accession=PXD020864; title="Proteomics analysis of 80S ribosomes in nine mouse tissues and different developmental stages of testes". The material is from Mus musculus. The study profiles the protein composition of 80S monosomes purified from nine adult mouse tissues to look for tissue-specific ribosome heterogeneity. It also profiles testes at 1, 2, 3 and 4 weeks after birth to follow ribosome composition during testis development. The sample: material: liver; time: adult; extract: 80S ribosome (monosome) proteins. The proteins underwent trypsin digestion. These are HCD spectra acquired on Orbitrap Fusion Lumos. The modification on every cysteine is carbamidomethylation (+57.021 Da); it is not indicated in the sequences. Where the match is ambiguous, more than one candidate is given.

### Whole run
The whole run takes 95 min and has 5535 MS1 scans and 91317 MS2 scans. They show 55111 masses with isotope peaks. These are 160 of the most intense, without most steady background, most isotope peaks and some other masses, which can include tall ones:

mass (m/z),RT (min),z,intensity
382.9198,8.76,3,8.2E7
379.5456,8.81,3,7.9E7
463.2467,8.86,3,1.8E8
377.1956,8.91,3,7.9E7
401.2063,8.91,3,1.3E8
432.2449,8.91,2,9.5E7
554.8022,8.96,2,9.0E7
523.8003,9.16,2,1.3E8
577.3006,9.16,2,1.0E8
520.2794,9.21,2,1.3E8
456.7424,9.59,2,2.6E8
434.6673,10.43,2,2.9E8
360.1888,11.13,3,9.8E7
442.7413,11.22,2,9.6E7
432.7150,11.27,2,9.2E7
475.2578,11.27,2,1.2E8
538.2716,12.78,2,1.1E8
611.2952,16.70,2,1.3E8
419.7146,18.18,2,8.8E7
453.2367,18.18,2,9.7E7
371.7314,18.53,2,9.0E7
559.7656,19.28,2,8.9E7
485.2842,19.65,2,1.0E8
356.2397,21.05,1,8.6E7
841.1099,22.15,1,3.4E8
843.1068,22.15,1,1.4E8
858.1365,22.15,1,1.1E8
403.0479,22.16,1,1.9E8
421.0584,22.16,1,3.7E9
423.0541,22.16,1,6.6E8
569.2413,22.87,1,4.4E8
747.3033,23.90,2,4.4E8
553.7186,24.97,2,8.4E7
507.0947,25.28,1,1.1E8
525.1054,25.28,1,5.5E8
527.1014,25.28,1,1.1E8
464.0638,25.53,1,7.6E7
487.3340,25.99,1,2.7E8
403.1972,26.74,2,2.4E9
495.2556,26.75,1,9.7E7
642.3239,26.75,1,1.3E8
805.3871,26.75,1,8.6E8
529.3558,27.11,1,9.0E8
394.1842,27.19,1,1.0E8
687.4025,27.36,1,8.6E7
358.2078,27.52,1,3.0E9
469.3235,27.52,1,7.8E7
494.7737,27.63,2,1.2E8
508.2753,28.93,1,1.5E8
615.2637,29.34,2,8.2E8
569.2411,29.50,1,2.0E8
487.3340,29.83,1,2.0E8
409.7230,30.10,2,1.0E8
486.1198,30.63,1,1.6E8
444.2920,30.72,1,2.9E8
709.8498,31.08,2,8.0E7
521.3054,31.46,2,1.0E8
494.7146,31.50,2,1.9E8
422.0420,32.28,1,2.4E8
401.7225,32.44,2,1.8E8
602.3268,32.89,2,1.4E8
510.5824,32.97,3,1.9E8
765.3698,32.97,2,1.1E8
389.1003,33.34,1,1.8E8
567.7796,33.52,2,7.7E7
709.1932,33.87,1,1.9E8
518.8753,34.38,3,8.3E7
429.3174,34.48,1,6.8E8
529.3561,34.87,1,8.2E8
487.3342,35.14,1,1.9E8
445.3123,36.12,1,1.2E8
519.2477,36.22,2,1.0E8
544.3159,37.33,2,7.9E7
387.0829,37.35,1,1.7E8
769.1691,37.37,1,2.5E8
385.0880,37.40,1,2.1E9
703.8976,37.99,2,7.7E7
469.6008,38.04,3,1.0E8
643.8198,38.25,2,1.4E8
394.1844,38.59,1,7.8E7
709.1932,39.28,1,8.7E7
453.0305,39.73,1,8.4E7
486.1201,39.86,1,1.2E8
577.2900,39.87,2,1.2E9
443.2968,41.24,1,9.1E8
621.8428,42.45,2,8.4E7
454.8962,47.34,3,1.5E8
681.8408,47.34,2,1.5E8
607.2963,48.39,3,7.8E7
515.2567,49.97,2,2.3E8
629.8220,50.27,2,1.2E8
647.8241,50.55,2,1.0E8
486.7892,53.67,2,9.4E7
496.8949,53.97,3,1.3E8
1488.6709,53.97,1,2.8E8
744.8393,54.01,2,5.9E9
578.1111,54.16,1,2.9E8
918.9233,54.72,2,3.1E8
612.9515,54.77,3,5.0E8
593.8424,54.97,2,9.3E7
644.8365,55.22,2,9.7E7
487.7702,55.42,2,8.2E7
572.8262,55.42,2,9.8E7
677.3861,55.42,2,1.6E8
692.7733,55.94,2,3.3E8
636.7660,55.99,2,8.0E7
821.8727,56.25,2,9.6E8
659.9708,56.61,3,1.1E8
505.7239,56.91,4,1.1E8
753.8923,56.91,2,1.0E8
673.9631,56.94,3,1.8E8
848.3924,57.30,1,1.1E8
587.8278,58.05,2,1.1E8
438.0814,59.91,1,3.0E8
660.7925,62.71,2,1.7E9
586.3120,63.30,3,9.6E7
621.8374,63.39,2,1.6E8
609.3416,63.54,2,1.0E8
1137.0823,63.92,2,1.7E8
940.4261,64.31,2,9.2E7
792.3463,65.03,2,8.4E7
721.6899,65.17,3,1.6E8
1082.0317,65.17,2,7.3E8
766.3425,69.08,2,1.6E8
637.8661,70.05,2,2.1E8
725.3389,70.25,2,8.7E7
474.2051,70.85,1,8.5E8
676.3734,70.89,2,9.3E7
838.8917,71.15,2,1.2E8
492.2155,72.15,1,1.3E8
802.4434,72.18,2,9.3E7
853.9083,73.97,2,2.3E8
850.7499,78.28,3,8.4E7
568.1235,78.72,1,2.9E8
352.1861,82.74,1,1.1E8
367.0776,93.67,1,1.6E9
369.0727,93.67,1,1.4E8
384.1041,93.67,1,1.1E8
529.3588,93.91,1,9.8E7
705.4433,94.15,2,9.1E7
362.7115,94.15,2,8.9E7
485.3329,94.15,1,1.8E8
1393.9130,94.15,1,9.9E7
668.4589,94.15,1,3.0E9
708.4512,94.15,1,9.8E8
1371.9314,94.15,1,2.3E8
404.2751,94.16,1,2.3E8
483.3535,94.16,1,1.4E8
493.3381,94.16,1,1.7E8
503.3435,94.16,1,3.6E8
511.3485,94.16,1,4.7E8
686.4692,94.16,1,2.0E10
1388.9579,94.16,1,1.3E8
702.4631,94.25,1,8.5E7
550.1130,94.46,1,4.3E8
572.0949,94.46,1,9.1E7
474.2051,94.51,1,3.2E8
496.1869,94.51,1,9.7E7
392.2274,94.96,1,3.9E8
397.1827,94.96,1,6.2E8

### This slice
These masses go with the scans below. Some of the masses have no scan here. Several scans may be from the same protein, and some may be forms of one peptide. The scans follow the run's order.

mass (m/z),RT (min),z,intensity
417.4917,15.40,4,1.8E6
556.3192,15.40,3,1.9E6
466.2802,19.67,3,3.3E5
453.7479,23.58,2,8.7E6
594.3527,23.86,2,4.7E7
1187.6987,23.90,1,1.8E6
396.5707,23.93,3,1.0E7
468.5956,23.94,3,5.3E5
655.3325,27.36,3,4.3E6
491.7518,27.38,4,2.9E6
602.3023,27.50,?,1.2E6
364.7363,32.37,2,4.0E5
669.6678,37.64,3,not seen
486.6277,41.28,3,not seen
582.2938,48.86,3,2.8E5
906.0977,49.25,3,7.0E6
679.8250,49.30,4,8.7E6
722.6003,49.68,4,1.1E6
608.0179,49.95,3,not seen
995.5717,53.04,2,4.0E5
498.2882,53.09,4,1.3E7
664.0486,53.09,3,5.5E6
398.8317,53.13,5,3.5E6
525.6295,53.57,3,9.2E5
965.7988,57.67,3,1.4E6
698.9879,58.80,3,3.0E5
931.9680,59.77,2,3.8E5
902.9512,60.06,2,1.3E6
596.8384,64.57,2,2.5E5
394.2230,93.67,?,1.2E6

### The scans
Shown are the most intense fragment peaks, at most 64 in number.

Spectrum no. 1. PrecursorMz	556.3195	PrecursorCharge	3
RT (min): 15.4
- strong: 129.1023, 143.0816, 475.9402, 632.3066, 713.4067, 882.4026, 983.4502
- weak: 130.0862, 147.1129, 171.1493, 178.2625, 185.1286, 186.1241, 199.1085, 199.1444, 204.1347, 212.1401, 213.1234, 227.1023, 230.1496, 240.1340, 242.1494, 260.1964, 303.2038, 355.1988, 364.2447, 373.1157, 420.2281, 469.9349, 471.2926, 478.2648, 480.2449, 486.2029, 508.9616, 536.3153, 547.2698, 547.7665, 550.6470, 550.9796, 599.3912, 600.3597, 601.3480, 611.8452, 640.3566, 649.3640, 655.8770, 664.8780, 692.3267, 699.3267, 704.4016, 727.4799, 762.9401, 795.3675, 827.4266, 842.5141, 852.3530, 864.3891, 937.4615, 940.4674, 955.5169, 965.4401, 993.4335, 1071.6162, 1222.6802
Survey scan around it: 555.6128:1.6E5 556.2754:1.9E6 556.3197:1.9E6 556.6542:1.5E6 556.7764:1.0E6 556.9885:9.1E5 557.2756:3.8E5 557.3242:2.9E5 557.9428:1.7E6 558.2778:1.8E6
Best match: [Carbamyl]-VVPEKGTADKKPAVGK
ID confidence: 85%
Alternative assignments: anything else, 15%
From: Large ribosomal subunit protein uL4 (Rpl4, Q9D8E6)
Peak identities: 147.11 is y1; 204.13 is y2; 303.20 is y3; 471.29 is y5; 599.39 is y6; 727.48 is y7; 364.24 is y7^2; 842.51 is y8; 1071.62 is y11; 536.32 is y11^2; 600.36 is y12^2; 664.88 is y13^2; 713.41 is y14^2; 475.94 is y14^3; 762.94 is y15^2; 508.96 is y15^3; 143.08 is b1; 242.15 is b2; 940.47 is b9; 129.10 is y1-H2O; 130.09 is y1-NH3; 186.12 is y2-H2O; 655.88 is y13-H2O^2; 704.40 is y14-H2O^2; 550.65 is precursor-NH3^3; 199.11 is internal PE-CO; 227.10 is internal PE; 355.20 is internal PEK; 550.98 is precursor-NH3^3 M+1

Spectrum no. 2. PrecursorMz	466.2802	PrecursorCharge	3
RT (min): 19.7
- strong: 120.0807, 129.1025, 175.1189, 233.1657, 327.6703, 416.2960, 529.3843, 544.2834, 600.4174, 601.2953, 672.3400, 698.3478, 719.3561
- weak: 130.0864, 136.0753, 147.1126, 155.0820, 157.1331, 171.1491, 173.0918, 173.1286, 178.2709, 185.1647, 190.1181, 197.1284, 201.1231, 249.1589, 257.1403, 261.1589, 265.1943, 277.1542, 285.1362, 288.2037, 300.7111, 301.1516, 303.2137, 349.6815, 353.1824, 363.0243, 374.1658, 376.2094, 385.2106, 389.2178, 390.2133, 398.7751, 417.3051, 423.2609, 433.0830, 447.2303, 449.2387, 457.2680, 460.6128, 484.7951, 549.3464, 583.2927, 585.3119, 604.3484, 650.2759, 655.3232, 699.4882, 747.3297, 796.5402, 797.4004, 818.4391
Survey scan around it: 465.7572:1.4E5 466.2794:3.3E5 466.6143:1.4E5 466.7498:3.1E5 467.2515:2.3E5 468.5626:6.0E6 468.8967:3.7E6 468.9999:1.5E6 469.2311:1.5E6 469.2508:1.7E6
Best match: ATQKGDPVAILKR
ID confidence: 99%
Alternative assignments: n/a
From: Ribosome-binding protein 1 (Rrbp1, Q99PL5)
Peak identities: 175.12 is y1; 303.21 is y2; 416.30 is y3; 529.38 is y4; 265.19 is y4^2; 600.42 is y5; 300.71 is y5^2; 699.49 is y6; 796.54 is y7; 398.78 is y7^2; 484.80 is y9^2; 173.09 is b2; 301.15 is b3; 601.30 is b6; 698.35 is b7; 349.68 is b7^2; 155.08 is b2-H2O; 583.29 is b6-H2O; 390.21 is b8-H2O^2; 460.61 is precursor-NH3^3
Looks chimeric with: FLQPGSQR (2+), giving 261.16 is b2; 389.22 is b3; 447.23 is y4; 544.28 is y5; 672.34 is y6

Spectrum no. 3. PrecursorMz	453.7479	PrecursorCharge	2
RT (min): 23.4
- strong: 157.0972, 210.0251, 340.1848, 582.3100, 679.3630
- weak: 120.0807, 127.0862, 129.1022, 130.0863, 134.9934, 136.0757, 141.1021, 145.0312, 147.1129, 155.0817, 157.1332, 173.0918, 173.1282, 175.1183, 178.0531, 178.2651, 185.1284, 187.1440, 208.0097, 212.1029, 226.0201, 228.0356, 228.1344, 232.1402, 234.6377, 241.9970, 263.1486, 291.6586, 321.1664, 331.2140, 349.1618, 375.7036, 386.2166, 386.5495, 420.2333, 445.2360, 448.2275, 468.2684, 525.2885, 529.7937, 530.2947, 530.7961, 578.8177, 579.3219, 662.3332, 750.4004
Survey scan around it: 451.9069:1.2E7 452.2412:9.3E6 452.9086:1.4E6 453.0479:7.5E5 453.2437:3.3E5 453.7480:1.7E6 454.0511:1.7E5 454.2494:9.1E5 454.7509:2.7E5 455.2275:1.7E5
Best match: [Carbamyl]-LAPGGHVGR
ID confidence: 85%
Alternative assignments: anything else, 15%
From: Large ribosomal subunit protein uL4 (Rpl4, Q9D8E6)
Peak identities: 175.12 is y1; 232.14 is y2; 468.27 is y4; 234.64 is y4^2; 525.29 is y5; 263.15 is y5^2; 582.31 is y6; 291.66 is y6^2; 679.36 is y7; 340.18 is y7^2; 750.40 is y8; 375.70 is y8^2; 157.10 is b1; 228.13 is b2; 662.33 is y7-NH3; 129.10 is a1; 445.24 is precursor-NH3^2; 127.09 is internal PG-CO; 155.08 is internal PG; 212.10 is internal PGG; 349.16 is internal PGGH; 448.23 is internal PGGHV

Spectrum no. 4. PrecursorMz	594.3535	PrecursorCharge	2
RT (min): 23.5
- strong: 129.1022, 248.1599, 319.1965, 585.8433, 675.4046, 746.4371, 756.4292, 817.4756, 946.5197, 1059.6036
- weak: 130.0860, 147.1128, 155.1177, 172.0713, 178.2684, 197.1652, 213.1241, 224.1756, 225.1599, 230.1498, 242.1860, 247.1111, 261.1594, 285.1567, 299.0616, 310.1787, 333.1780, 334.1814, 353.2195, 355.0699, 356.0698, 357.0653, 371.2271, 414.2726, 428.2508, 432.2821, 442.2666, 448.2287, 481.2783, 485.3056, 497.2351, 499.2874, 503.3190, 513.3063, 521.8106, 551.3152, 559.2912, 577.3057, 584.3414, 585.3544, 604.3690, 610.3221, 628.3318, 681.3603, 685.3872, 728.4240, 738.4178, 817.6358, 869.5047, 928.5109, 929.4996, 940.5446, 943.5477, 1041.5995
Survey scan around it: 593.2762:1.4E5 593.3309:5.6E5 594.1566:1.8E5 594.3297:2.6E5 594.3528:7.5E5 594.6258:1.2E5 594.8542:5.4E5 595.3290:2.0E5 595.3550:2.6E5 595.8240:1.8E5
Best match: KLEAAATALATK
ID confidence: 99%
Alternative assignments: n/a
From: Large ribosomal subunit protein uL4 (Rpl4, Q9D8E6)
Peak identities: 147.11 is y1; 248.16 is y2; 319.20 is y3; 432.28 is y4; 503.32 is y5; 604.37 is y6; 675.40 is y7; 746.44 is y8; 817.48 is y9; 946.52 is y10; 1059.60 is y11; 242.19 is b2; 371.23 is b3; 442.27 is b4; 513.31 is b5; 584.34 is b6; 685.39 is b7; 756.43 is b8; 869.50 is b9; 940.54 is b10; 1041.60 is b11; 129.10 is y1-H2O; 130.09 is y1-NH3; 230.15 is y2-H2O; 414.27 is y4-H2O; 485.31 is y5-H2O; 728.42 is y8-H2O; 928.51 is y10-H2O; 929.50 is y10-NH3; 224.18 is b2-H2O; 225.16 is b2-NH3; 353.22 is b3-H2O; 738.42 is b8-H2O; 585.35 is precursor-H2O^2; 585.84 is precursor-NH3^2

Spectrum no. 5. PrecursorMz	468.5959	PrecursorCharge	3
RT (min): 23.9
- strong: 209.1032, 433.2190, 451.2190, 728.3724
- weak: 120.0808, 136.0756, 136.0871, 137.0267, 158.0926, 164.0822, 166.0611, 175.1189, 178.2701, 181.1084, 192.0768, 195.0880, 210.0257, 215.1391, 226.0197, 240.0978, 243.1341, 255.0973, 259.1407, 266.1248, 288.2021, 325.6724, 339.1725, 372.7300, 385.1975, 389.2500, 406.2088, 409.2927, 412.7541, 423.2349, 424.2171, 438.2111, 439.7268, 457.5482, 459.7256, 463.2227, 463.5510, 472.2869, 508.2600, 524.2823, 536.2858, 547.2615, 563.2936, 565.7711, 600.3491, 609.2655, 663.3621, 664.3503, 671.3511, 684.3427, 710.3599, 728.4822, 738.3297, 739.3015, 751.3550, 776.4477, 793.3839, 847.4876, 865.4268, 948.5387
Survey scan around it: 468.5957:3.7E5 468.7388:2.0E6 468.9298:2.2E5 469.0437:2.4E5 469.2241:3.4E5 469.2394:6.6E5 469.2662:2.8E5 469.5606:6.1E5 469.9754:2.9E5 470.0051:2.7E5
Best match: LEAAATALATKSEK
ID confidence: 90%
Alternative assignments: n/a
From: Large ribosomal subunit protein uL4 (Rpl4, Q9D8E6)
Peak identities: 663.36 is y6; 776.45 is y7; 847.49 is y8; 948.54 is y9; 243.13 is b2; 215.14 is a2
Looks chimeric with: AHGFTFTR (2+), giving 175.12 is y1; 209.10 is b2; 266.12 is b3; 423.23 is y3; 524.28 is y4; 671.35 is y5; 728.37 is y6; 865.43 is y7

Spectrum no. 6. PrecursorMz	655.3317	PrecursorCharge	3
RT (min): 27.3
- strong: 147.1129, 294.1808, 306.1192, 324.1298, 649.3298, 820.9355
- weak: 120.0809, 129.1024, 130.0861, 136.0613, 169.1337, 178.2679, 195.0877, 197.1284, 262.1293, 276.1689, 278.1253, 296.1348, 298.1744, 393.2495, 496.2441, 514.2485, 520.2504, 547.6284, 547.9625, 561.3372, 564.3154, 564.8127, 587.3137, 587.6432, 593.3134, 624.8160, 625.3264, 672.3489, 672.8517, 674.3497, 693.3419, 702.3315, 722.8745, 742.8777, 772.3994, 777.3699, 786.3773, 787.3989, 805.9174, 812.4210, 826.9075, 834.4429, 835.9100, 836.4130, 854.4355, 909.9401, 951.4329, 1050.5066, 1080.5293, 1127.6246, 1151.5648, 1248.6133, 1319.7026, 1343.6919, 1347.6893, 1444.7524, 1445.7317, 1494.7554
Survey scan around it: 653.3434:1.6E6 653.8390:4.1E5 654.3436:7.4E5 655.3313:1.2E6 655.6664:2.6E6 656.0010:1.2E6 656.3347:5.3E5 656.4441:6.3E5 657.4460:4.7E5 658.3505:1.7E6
Best match: EGHPVTSEPSRPEPAVFK
ID confidence: 99%
Alternative assignments: n/a
From: Thiosulfate sulfurtransferase (Tst, P52196)
Peak identities: 147.11 is y1; 294.18 is y2; 393.25 is y3; 197.13 is y3^2; 561.34 is y5; 1127.62 is y10; 564.32 is y10^2; 1343.69 is y12; 672.35 is y12^2; 1444.75 is y13; 722.87 is y13^2; 820.94 is y15^2; 547.63 is y15^3; 593.31 is y16^3; 324.13 is b3; 520.25 is b5; 702.33 is b13^2; 786.38 is b15^2; 835.91 is b16^2; 129.10 is y1-H2O; 130.09 is y1-NH3; 276.17 is y2-H2O; 812.42 is y15-NH3^2; 306.12 is b3-H2O; 777.37 is b15-H2O^2; 826.91 is b16-H2O^2; 296.13 is a3; 649.33 is precursor-H2O^3; 195.09 is internal GH; 298.17 is internal PVT; 514.25 is internal PVTSE; 120.08 is F immonium; 547.96 is y15^3 M+1; 564.81 is y10^2 M+1; 672.85 is y12^2 M+1; 836.41 is b16^2 M+1

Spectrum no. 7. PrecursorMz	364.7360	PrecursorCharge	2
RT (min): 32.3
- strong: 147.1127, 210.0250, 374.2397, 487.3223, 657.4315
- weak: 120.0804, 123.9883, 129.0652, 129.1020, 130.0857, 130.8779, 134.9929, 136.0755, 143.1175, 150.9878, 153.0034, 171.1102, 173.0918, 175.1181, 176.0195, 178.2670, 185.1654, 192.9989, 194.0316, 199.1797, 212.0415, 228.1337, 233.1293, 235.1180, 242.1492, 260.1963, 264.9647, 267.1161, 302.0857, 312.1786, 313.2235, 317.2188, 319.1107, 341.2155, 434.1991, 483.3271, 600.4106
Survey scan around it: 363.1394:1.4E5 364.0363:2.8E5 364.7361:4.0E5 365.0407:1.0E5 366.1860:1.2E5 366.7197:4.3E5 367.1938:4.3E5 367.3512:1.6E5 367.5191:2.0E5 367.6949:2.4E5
Best match: AGLIGGIK
ID confidence: 99%
Alternative assignments: n/a
From: Aromatic-L-amino-acid decarboxylase (Ddc, O88533)
Peak identities: 147.11 is y1; 260.20 is y2; 317.22 is y3; 374.24 is y4; 487.32 is y5; 600.41 is y6; 657.43 is y7; 129.07 is b2; 242.15 is b3; 129.10 is y1-H2O; 130.09 is y1-NH3; 228.13 is internal IGG; 341.22 is internal GLIG

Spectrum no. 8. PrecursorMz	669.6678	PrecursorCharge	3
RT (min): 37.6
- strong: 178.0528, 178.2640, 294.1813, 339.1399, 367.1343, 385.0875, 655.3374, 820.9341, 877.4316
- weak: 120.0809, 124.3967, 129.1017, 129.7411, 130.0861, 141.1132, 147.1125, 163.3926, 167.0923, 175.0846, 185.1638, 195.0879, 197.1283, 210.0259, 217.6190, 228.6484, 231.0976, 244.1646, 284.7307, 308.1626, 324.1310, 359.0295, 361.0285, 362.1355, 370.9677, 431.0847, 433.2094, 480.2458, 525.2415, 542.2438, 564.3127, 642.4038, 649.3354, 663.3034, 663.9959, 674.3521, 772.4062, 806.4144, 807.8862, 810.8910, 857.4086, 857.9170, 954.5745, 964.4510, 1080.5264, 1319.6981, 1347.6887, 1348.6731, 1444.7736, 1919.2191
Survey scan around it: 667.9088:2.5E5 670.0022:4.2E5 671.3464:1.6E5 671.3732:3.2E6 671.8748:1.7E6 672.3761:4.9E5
Best match: [Carbamyl]-EGHPVTSEPSRPEPAVFK
ID confidence: 35%
Alternative assignments: anything else, 65%
From: Thiosulfate sulfurtransferase (Tst, P52196), if the peptide is right
Peak identities: 147.11 is y1; 294.18 is y2; 197.13 is y3^2; 564.31 is y10^2; 772.41 is y14^2; 820.93 is y15^2; 367.13 is b3; 807.89 is b15^2; 857.41 is b16^2; 129.10 is y1-H2O; 130.09 is y1-NH3; 339.14 is a3; 664.00 is precursor-NH3^3; 120.08 is F immonium; 857.92 is b16^2 M+1

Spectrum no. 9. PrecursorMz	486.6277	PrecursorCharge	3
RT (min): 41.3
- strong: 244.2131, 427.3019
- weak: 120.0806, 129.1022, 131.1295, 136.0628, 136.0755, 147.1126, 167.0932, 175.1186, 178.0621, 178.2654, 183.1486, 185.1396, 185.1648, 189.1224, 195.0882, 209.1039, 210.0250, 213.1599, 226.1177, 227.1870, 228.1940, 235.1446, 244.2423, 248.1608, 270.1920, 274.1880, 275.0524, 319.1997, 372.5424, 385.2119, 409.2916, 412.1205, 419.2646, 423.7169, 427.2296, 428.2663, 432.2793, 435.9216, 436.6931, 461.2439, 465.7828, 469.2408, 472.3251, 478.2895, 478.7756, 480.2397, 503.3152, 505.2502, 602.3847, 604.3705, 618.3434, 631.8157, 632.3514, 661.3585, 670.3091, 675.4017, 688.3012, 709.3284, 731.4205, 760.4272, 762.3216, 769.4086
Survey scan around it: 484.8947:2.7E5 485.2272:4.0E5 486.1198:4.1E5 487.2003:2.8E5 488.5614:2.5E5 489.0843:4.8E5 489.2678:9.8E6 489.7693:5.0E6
Best match: [Carbamyl]-VKKLEAAATALATK
ID confidence: 25%
Alternative assignments: VK[Carbamyl]KLEAAATALATK, 5%; anything else, 70%
The fragments leave the site open.
From: Large ribosomal subunit protein uL4 (Rpl4, Q9D8E6), if the peptide is right
Peak identities, taking the likeliest candidate: 147.11 is y1; 248.16 is y2; 319.20 is y3; 432.28 is y4; 503.32 is y5; 604.37 is y6; 675.40 is y7; 478.29 is b9^2; 129.10 is y1-H2O

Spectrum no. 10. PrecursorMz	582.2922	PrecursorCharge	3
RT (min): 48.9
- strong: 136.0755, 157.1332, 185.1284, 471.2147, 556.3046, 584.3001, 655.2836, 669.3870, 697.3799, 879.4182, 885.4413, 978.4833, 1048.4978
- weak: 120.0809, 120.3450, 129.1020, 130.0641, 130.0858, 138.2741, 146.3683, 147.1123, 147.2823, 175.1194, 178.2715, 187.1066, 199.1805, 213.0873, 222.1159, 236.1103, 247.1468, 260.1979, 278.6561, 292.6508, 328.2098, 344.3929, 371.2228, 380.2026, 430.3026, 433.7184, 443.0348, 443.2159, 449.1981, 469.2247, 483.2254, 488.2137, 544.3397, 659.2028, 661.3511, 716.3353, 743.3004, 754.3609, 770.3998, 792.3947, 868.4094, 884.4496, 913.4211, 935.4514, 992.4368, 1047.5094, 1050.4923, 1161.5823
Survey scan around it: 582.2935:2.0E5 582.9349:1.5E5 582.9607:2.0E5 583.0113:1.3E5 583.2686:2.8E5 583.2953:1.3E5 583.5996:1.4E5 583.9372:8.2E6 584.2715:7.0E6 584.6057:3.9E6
Best match: RGPCIIYN[Ammonia-loss]EDNGIIK
ID confidence: 70%
Alternative assignments: anything else, 30%
From: Large ribosomal subunit protein uL4 (Rpl4, Q9D8E6), if the peptide is right
Peak identities: 147.11 is y1; 260.20 is y2; 430.30 is y4; 544.34 is y5; 885.44 is y8; 443.22 is y8^2; 1048.50 is y9; 1161.58 is y10; 471.21 is b4; 236.11 is b4^2; 584.30 is b5; 292.65 is b5^2; 697.38 is b6; 129.10 is y1-H2O; 130.09 is y1-NH3; 770.40 is y7-H2O; 868.41 is y8-NH3; 556.30 is a5; 669.39 is a6; 136.08 is Y immonium

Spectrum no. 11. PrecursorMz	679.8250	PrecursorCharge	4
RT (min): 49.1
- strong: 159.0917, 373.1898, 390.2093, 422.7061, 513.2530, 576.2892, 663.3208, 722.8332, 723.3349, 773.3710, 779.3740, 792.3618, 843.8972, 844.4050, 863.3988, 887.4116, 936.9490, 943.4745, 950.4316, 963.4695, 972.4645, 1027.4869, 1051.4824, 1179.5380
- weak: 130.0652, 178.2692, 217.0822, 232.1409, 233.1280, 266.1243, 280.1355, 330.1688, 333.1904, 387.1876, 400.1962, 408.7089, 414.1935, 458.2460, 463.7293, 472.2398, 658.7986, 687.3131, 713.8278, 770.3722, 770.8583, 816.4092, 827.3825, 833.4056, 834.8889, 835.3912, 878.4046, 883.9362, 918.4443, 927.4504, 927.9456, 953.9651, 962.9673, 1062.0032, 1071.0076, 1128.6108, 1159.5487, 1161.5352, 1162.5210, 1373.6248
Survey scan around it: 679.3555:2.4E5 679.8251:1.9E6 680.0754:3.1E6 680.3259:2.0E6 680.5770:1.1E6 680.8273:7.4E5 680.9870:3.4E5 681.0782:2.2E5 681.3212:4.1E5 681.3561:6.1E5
Best match: NNRQPYAVSELAGHQTSAESWGTGR
ID confidence: 99%
Alternative assignments: n/a
From: Large ribosomal subunit protein uL4 (Rpl4, Q9D8E6)
Peak identities: 232.14 is y2; 333.19 is y3; 390.21 is y4; 576.29 is y5; 663.32 is y6; 792.36 is y7; 863.40 is y8; 950.43 is y9; 1051.48 is y10; 1179.54 is y11; 658.80 is y12^2; 1373.62 is y13; 687.31 is y13^2; 722.83 is y14^2; 779.37 is y15^2; 843.90 is y16^2; 887.41 is y17^2; 936.95 is y18^2; 972.46 is y19^2; 513.25 is b4; 773.37 is b6; 387.19 is b6^2; 844.41 is b7; 422.71 is b7^2; 943.47 is b8; 472.24 is b8^2; 1159.55 is b10; 833.41 is b15^2; 883.94 is b16^2; 927.45 is b17^2; 962.97 is b18^2; 1027.49 is b19^2; 1071.01 is b20^2; 280.14 is y5-NH3^2; 1161.54 is y11-H2O; 1162.52 is y11-NH3; 713.83 is y14-H2O^2; 770.37 is y15-H2O^2; 770.86 is y15-NH3^2; 834.89 is y16-H2O^2; 835.39 is y16-NH3^2; 878.40 is y17-H2O^2; 927.95 is y18-H2O^2; 827.38 is b7-NH3; 414.19 is b7-NH3^2; 463.73 is b8-NH3^2; 918.44 is b17-H2O^2; 953.97 is b18-H2O^2; 1062.00 is b20-H2O^2; 816.41 is a7; 217.08 is internal SE; 266.12 is internal HQ; 330.17 is internal SEL; 159.09 is W immonium; 723.33 is y14^2 M+1; 963.47 is b18^2 M+1

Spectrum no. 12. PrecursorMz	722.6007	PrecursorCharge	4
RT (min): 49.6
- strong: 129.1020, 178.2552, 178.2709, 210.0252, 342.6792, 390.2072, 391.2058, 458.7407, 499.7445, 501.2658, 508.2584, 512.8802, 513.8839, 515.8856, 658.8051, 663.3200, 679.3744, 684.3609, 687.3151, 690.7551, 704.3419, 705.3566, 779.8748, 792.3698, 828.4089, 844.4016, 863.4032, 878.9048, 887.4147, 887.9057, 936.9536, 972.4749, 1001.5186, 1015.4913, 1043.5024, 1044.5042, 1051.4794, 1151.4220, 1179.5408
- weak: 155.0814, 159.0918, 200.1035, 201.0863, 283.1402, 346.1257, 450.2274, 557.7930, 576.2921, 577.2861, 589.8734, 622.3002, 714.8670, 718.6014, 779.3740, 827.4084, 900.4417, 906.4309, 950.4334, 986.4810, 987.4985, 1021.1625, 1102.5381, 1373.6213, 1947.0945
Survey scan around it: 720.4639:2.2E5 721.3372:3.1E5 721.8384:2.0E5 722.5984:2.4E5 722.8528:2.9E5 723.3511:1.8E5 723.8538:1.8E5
Compared with scan 11, the neutral mass is about 171.10 Da heavier. The peaks in common include scan 11's y11, y12^2, y13, y13^2, y15^2, y17^2, y18^2 and y19^2. Shifted by that mass, divided by the ion's charge: that scan's b4 to 684.36 (b5 here), b7 to 1015.49 (b8 here), b7^2 to 508.26 (b8^2 here), b8^2 to 557.79 (b9^2 here).
Best match: [Carbamyl]-KNNRQPYAVSELAGHQTSAESWGTGR
ID confidence: 60%
Alternative assignments: anything else, 40%
From: Large ribosomal subunit protein uL4 (Rpl4, Q9D8E6), if the peptide is right
Peak identities: 390.21 is y4; 576.29 is y5; 663.32 is y6; 792.37 is y7; 863.40 is y8; 950.43 is y9; 1051.48 is y10; 1179.54 is y11; 658.81 is y12^2; 1373.62 is y13; 687.32 is y13^2; 779.37 is y15^2; 887.41 is y17^2; 936.95 is y18^2; 972.47 is y19^2; 1102.54 is y21^2; 684.36 is b5; 342.68 is b5^2; 391.21 is b6^2; 1015.49 is b8; 508.26 is b8^2; 557.79 is b9^2; 878.90 is y17-NH3^2; 499.74 is b8-NH3^2; 201.09 is internal AE; 159.09 is W immonium; 779.87 is y15^2 M+1

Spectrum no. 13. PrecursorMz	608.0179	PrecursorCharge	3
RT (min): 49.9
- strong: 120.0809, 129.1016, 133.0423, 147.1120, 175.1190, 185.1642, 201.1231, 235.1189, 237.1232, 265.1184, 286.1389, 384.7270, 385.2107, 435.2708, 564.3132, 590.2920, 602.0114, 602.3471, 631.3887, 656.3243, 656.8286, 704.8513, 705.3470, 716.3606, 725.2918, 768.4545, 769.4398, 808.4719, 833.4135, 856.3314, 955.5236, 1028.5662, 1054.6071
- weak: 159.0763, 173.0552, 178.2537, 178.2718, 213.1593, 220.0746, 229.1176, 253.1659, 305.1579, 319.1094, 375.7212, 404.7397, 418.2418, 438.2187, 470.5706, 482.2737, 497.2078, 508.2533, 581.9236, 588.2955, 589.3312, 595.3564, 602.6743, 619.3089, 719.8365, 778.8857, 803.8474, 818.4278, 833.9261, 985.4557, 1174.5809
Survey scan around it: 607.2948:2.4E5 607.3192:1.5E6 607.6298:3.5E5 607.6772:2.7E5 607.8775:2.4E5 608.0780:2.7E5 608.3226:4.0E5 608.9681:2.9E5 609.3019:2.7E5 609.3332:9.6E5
Best match: IRPDIVNFVHTNLRK
ID confidence: 99%
Alternative assignments: n/a
From: Large ribosomal subunit protein uL4 (Rpl4, Q9D8E6)
Peak identities: 147.11 is y1; 631.39 is y5; 768.45 is y6; 384.73 is y6^2; 482.27 is b4; 595.36 is b5; 808.47 is b7; 404.74 is b7^2; 955.52 is b8; 1054.61 is b9; 129.10 is y1-H2O; 375.72 is y6-H2O^2; 253.17 is b2-NH3; 175.12 is b3-H2O^2; 602.01 is precursor-H2O^3; 602.35 is precursor-NH3^3; 120.08 is F immonium

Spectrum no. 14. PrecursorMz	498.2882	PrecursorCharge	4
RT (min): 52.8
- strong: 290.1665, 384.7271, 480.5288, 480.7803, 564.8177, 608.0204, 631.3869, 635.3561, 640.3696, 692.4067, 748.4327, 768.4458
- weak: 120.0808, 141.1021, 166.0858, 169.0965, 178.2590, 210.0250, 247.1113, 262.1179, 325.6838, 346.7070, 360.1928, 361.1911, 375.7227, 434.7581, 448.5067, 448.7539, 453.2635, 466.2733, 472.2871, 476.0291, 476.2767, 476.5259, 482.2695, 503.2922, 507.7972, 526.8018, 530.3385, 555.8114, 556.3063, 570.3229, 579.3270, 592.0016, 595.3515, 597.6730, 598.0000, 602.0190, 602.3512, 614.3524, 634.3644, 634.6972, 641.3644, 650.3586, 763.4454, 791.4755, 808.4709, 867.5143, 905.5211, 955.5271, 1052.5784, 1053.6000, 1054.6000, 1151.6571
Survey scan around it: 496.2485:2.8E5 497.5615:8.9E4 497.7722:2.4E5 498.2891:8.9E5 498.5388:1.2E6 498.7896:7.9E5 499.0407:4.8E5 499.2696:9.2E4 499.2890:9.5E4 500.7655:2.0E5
Against scan 13, the neutral mass is about 168.09 Da heavier. Shared peaks include that scan's y5, y6 and y6^2. Moved by the same mass: that scan's b4 to 650.36 (b6 here), b5 to 763.45 (b7 here).
Best match: APIRPDIVNFVHTNLRK
ID confidence: 99%
Alternative assignments: n/a
From: Large ribosomal subunit protein uL4 (Rpl4, Q9D8E6)
Peak identities: 530.34 is y4; 631.39 is y5; 768.45 is y6; 384.73 is y6^2; 867.51 is y7; 507.80 is y8^2; 564.82 is y9^2; 614.35 is y10^2; 570.32 is y14^3; 608.02 is y15^3; 640.37 is y16^3; 480.53 is y16^4; 169.10 is b2; 650.36 is b6; 325.68 is b6^2; 763.45 is b7; 375.72 is y6-H2O^2; 555.81 is y9-H2O^2; 556.31 is y9-NH3^2; 141.10 is a2; 482.27 is internal IRPD; 579.33 is internal PIRPD; 692.41 is internal PIRPDI; 120.08 is F immonium; 480.78 is y16^4 M+1

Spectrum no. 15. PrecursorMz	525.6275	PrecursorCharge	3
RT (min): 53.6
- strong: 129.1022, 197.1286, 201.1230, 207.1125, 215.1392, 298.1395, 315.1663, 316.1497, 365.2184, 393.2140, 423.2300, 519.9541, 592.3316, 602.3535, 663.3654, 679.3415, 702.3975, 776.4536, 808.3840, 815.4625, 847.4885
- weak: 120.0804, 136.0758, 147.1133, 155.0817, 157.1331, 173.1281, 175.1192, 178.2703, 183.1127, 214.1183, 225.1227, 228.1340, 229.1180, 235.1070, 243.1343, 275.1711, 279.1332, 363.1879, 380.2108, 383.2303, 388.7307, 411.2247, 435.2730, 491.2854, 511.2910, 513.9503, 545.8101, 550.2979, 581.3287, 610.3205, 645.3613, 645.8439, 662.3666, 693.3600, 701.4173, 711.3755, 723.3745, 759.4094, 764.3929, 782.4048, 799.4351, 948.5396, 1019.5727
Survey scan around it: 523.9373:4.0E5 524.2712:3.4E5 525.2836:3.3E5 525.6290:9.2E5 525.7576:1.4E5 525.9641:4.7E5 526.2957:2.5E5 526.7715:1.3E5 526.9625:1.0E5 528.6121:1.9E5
Against scan 5, this peptide measures about 171.09 Da heavier. Shared peaks include scan 5's y6, y7, y8 and y9.
Best match: [Carbamyl]-KLEAAATALATKSEK
ID confidence: 75%
Alternative assignments: K[Carbamyl]LEAAATALATKSEK, 15%
The fragments leave the site open.
From: Large ribosomal subunit protein uL4 (Rpl4, Q9D8E6)
Peak identities, taking the likeliest candidate: 147.11 is y1; 363.19 is y3; 491.29 is y4; 592.33 is y5; 663.37 is y6; 776.45 is y7; 388.73 is y7^2; 847.49 is y8; 948.54 is y9; 1019.57 is y10; 545.81 is y11^2; 581.33 is y12^2; 645.84 is y13^2; 702.40 is y14^2; 799.44 is b8; 129.10 is y1-H2O; 645.36 is y6-H2O; 610.32 is b6-NH3; 711.38 is b7-NH3; 782.40 is b8-NH3; 519.95 is precursor-NH3^3; 214.12 is internal AAA; 315.17 is internal AAAT

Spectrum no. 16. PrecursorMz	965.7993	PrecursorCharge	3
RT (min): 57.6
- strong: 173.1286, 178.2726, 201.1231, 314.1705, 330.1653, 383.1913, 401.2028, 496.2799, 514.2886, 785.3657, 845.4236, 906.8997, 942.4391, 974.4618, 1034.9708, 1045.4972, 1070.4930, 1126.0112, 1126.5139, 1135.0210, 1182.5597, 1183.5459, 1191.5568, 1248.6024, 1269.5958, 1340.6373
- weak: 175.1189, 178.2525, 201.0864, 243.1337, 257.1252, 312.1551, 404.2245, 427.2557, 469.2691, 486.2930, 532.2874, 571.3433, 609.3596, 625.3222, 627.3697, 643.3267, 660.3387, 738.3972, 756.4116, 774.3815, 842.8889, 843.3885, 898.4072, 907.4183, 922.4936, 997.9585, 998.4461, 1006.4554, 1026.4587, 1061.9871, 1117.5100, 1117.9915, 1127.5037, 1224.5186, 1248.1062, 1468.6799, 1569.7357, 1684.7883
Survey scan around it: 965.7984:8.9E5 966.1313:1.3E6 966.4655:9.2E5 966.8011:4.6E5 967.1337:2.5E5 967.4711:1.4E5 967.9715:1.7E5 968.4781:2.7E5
Best match: SIEALLEAGQAQDTQASHAEANQQQTR
ID confidence: 99%
Alternative assignments: n/a
From: Ribosome-binding protein 1 (Rrbp1, Q99PL5)
Peak identities: 175.12 is y1; 404.22 is y3; 532.29 is y4; 660.34 is y5; 774.38 is y6; 845.42 is y7; 974.46 is y8; 1045.50 is y9; 1182.56 is y10; 1269.60 is y11; 1340.64 is y12; 1468.68 is y13; 1569.74 is y14; 785.37 is y14^2; 1684.79 is y15; 842.89 is y15^2; 906.90 is y16^2; 942.44 is y17^2; 1006.46 is y18^2; 1034.97 is y19^2; 1070.49 is y20^2; 1135.02 is y21^2; 1191.56 is y22^2; 1248.11 is y23^2; 201.12 is b2; 330.17 is b3; 401.20 is b4; 514.29 is b5; 627.37 is b6; 756.41 is b7; 643.33 is y5-NH3; 898.41 is y16-NH3^2; 997.96 is y18-NH3^2; 1026.46 is y19-NH3^2; 1061.99 is y20-NH3^2; 1126.01 is y21-H2O^2; 1126.51 is y21-NH3^2; 312.16 is b3-H2O; 383.19 is b4-H2O; 496.28 is b5-H2O; 609.36 is b6-H2O; 738.40 is b7-H2O; 173.13 is a2; 486.29 is a5; 201.09 is internal EA; 243.13 is internal IE; 257.13 is internal QQ; 314.17 is internal IEA; 427.26 is internal IEAL; 843.39 is y15^2 M+1; 1248.60 is y23^2 M+1

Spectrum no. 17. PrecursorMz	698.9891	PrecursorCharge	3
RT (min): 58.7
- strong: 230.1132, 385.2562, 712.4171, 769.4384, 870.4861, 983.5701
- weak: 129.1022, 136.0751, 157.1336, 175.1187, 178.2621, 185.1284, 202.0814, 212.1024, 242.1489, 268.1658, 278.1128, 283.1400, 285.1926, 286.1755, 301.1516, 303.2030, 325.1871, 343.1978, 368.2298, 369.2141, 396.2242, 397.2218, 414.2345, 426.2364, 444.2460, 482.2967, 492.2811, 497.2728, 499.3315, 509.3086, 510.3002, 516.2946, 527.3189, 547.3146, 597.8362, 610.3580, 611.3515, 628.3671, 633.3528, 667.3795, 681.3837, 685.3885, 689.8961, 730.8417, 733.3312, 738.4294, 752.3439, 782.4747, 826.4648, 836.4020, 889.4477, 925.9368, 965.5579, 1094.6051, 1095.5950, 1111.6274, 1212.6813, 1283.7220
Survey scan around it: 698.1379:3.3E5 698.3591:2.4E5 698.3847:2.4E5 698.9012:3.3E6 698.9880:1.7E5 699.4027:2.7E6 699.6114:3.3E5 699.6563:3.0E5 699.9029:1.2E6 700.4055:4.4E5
Best match: not identified

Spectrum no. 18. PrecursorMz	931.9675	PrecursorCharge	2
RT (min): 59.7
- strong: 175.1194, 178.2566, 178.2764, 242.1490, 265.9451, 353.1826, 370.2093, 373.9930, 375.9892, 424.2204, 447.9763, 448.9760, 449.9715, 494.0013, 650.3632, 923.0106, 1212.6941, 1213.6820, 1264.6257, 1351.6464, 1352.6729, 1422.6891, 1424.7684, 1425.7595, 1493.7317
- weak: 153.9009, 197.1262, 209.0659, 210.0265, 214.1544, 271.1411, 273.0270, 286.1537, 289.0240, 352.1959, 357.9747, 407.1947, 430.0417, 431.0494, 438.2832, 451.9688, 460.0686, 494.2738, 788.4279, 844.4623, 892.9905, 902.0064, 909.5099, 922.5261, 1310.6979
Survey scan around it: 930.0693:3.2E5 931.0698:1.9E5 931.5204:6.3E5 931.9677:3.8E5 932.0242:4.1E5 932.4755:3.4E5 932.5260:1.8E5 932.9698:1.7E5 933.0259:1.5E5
Best match: QLQAASPEFTQAAIMEK
ID confidence: 90%
Alternative assignments: n/a
From: Aromatic-L-amino-acid decarboxylase (Ddc, O88533)
Peak identities: 407.19 is y3; 1264.63 is y11; 1351.65 is y12; 1422.69 is y13; 1493.73 is y14; 242.15 is b2; 370.21 is b3; 352.20 is b3-H2O; 353.18 is b3-NH3; 424.22 is b4-NH3; 494.27 is b5-H2O; 214.15 is a2; 271.14 is internal QAA

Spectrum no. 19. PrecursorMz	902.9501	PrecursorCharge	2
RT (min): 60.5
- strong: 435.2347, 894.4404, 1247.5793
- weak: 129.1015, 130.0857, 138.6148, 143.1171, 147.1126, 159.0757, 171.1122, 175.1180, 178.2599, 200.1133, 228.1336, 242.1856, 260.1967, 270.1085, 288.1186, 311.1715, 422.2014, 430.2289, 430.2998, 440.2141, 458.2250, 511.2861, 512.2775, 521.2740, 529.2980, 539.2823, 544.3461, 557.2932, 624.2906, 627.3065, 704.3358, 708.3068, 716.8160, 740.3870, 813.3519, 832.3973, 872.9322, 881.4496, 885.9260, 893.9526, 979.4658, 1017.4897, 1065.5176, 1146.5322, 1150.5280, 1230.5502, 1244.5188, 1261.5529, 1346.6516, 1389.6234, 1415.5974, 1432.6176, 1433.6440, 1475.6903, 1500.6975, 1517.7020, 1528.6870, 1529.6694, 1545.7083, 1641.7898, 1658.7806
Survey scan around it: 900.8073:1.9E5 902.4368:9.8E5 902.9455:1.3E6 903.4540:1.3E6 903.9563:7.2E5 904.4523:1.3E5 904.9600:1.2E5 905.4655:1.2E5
Best match: [Carbamyl]-RGPCIIYNEDNGIIK
ID confidence: 80%
Alternative assignments: anything else, 20%
From: Large ribosomal subunit protein uL4 (Rpl4, Q9D8E6), if the peptide is right
Peak identities: 147.11 is y1; 260.20 is y2; 430.30 is y4; 544.35 is y5; 1065.52 is y9; 200.11 is b1; 627.31 is b5; 740.39 is b6; 1017.49 is b8; 1146.53 is b9; 1261.55 is b10; 1432.62 is b12; 716.82 is b12^2; 1545.71 is b13; 1658.78 is b14; 129.10 is y1-H2O; 130.09 is y1-NH3; 242.19 is y2-H2O; 1244.52 is b10-NH3; 1415.60 is b12-NH3; 708.31 is b12-NH3^2; 1528.69 is b13-NH3; 1641.79 is b14-NH3; 1517.70 is a13; 893.95 is precursor-H2O^2; 894.44 is precursor-NH3^2

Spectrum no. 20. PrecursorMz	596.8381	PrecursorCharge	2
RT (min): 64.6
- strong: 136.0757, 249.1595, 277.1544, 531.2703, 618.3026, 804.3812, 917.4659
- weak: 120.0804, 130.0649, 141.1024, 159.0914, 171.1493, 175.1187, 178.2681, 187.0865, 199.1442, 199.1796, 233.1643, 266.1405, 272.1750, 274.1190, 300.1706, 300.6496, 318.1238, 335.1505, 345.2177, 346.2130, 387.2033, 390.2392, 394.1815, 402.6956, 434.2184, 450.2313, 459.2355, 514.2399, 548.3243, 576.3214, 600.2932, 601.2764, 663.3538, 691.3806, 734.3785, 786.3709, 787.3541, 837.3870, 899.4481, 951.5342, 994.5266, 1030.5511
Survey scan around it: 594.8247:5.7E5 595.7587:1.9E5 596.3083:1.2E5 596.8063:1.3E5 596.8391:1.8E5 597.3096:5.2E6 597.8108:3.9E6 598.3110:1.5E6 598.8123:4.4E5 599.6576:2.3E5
Best match: unknown

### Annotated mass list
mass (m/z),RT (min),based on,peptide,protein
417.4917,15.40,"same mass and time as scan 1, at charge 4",[Carbamyl]-VVPEKGTADKKPAVGK,Rpl4
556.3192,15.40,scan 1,[Carbamyl]-VVPEKGTADKKPAVGK,Rpl4
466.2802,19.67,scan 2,ATQKGDPVAILKR,Rrbp1
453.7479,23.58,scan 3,[Carbamyl]-LAPGGHVGR,Rpl4
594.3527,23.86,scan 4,KLEAAATALATK,Rpl4
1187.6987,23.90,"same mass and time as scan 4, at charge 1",KLEAAATALATK,Rpl4
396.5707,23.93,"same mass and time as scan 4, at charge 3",KLEAAATALATK,Rpl4
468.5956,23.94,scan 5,LEAAATALATKSEK,Rpl4
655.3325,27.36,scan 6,EGHPVTSEPSRPEPAVFK,Tst
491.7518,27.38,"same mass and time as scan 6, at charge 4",EGHPVTSEPSRPEPAVFK,Tst
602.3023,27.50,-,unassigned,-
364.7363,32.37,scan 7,AGLIGGIK,Ddc
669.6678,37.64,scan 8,[Carbamyl]-EGHPVTSEPSRPEPAVFK (only a guess),"Tst, if the peptide is right"
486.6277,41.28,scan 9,[Carbamyl]-VKKLEAAATALATK (only a guess),"Rpl4, if the peptide is right"
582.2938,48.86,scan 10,RGPCIIYN[Ammonia-loss]EDNGIIK (uncertain),"Rpl4, if the peptide is right"
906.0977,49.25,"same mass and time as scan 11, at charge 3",NNRQPYAVSELAGHQTSAESWGTGR,Rpl4
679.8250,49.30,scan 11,NNRQPYAVSELAGHQTSAESWGTGR,Rpl4
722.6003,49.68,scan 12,[Carbamyl]-KNNRQPYAVSELAGHQTSAESWGTGR (uncertain),"Rpl4, if the peptide is right"
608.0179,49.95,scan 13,IRPDIVNFVHTNLRK,Rpl4
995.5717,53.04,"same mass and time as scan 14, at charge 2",APIRPDIVNFVHTNLRK,Rpl4
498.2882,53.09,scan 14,APIRPDIVNFVHTNLRK,Rpl4
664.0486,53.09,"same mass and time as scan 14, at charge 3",APIRPDIVNFVHTNLRK,Rpl4
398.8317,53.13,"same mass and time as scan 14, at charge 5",APIRPDIVNFVHTNLRK,Rpl4
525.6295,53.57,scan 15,[Carbamyl]-KLEAAATALATKSEK (site uncertain),Rpl4
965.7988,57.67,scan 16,SIEALLEAGQAQDTQASHAEANQQQTR,Rrbp1
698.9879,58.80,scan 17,unassigned,-
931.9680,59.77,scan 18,QLQAASPEFTQAAIMEK,Ddc
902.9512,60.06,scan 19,[Carbamyl]-RGPCIIYNEDNGIIK (uncertain),"Rpl4, if the peptide is right"
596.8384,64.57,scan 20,unassigned,-
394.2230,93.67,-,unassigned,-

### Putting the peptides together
- Scans 1, 3, 4, 5, 11, 13, 14 and 15: 8 peptides of Large ribosomal subunit protein uL4 (Rpl4, Q9D8E6). These scans cover residues 30-71, 240-248 and 353-383 of its 419 residues. Scans 9, 10, 12 and 19 may belong here too.
- Scans 2 and 16: 2 peptides of Ribosome-binding protein 1 (Rrbp1, Q99PL5). These scans cover residues 891-903 and 1162-1188 of its 1605 residues.
- Scans 7 and 18: 2 peptides of Aromatic-L-amino-acid decarboxylase (Ddc, O88533). These scans cover residues 166-182 and 198-205 of its 480 residues.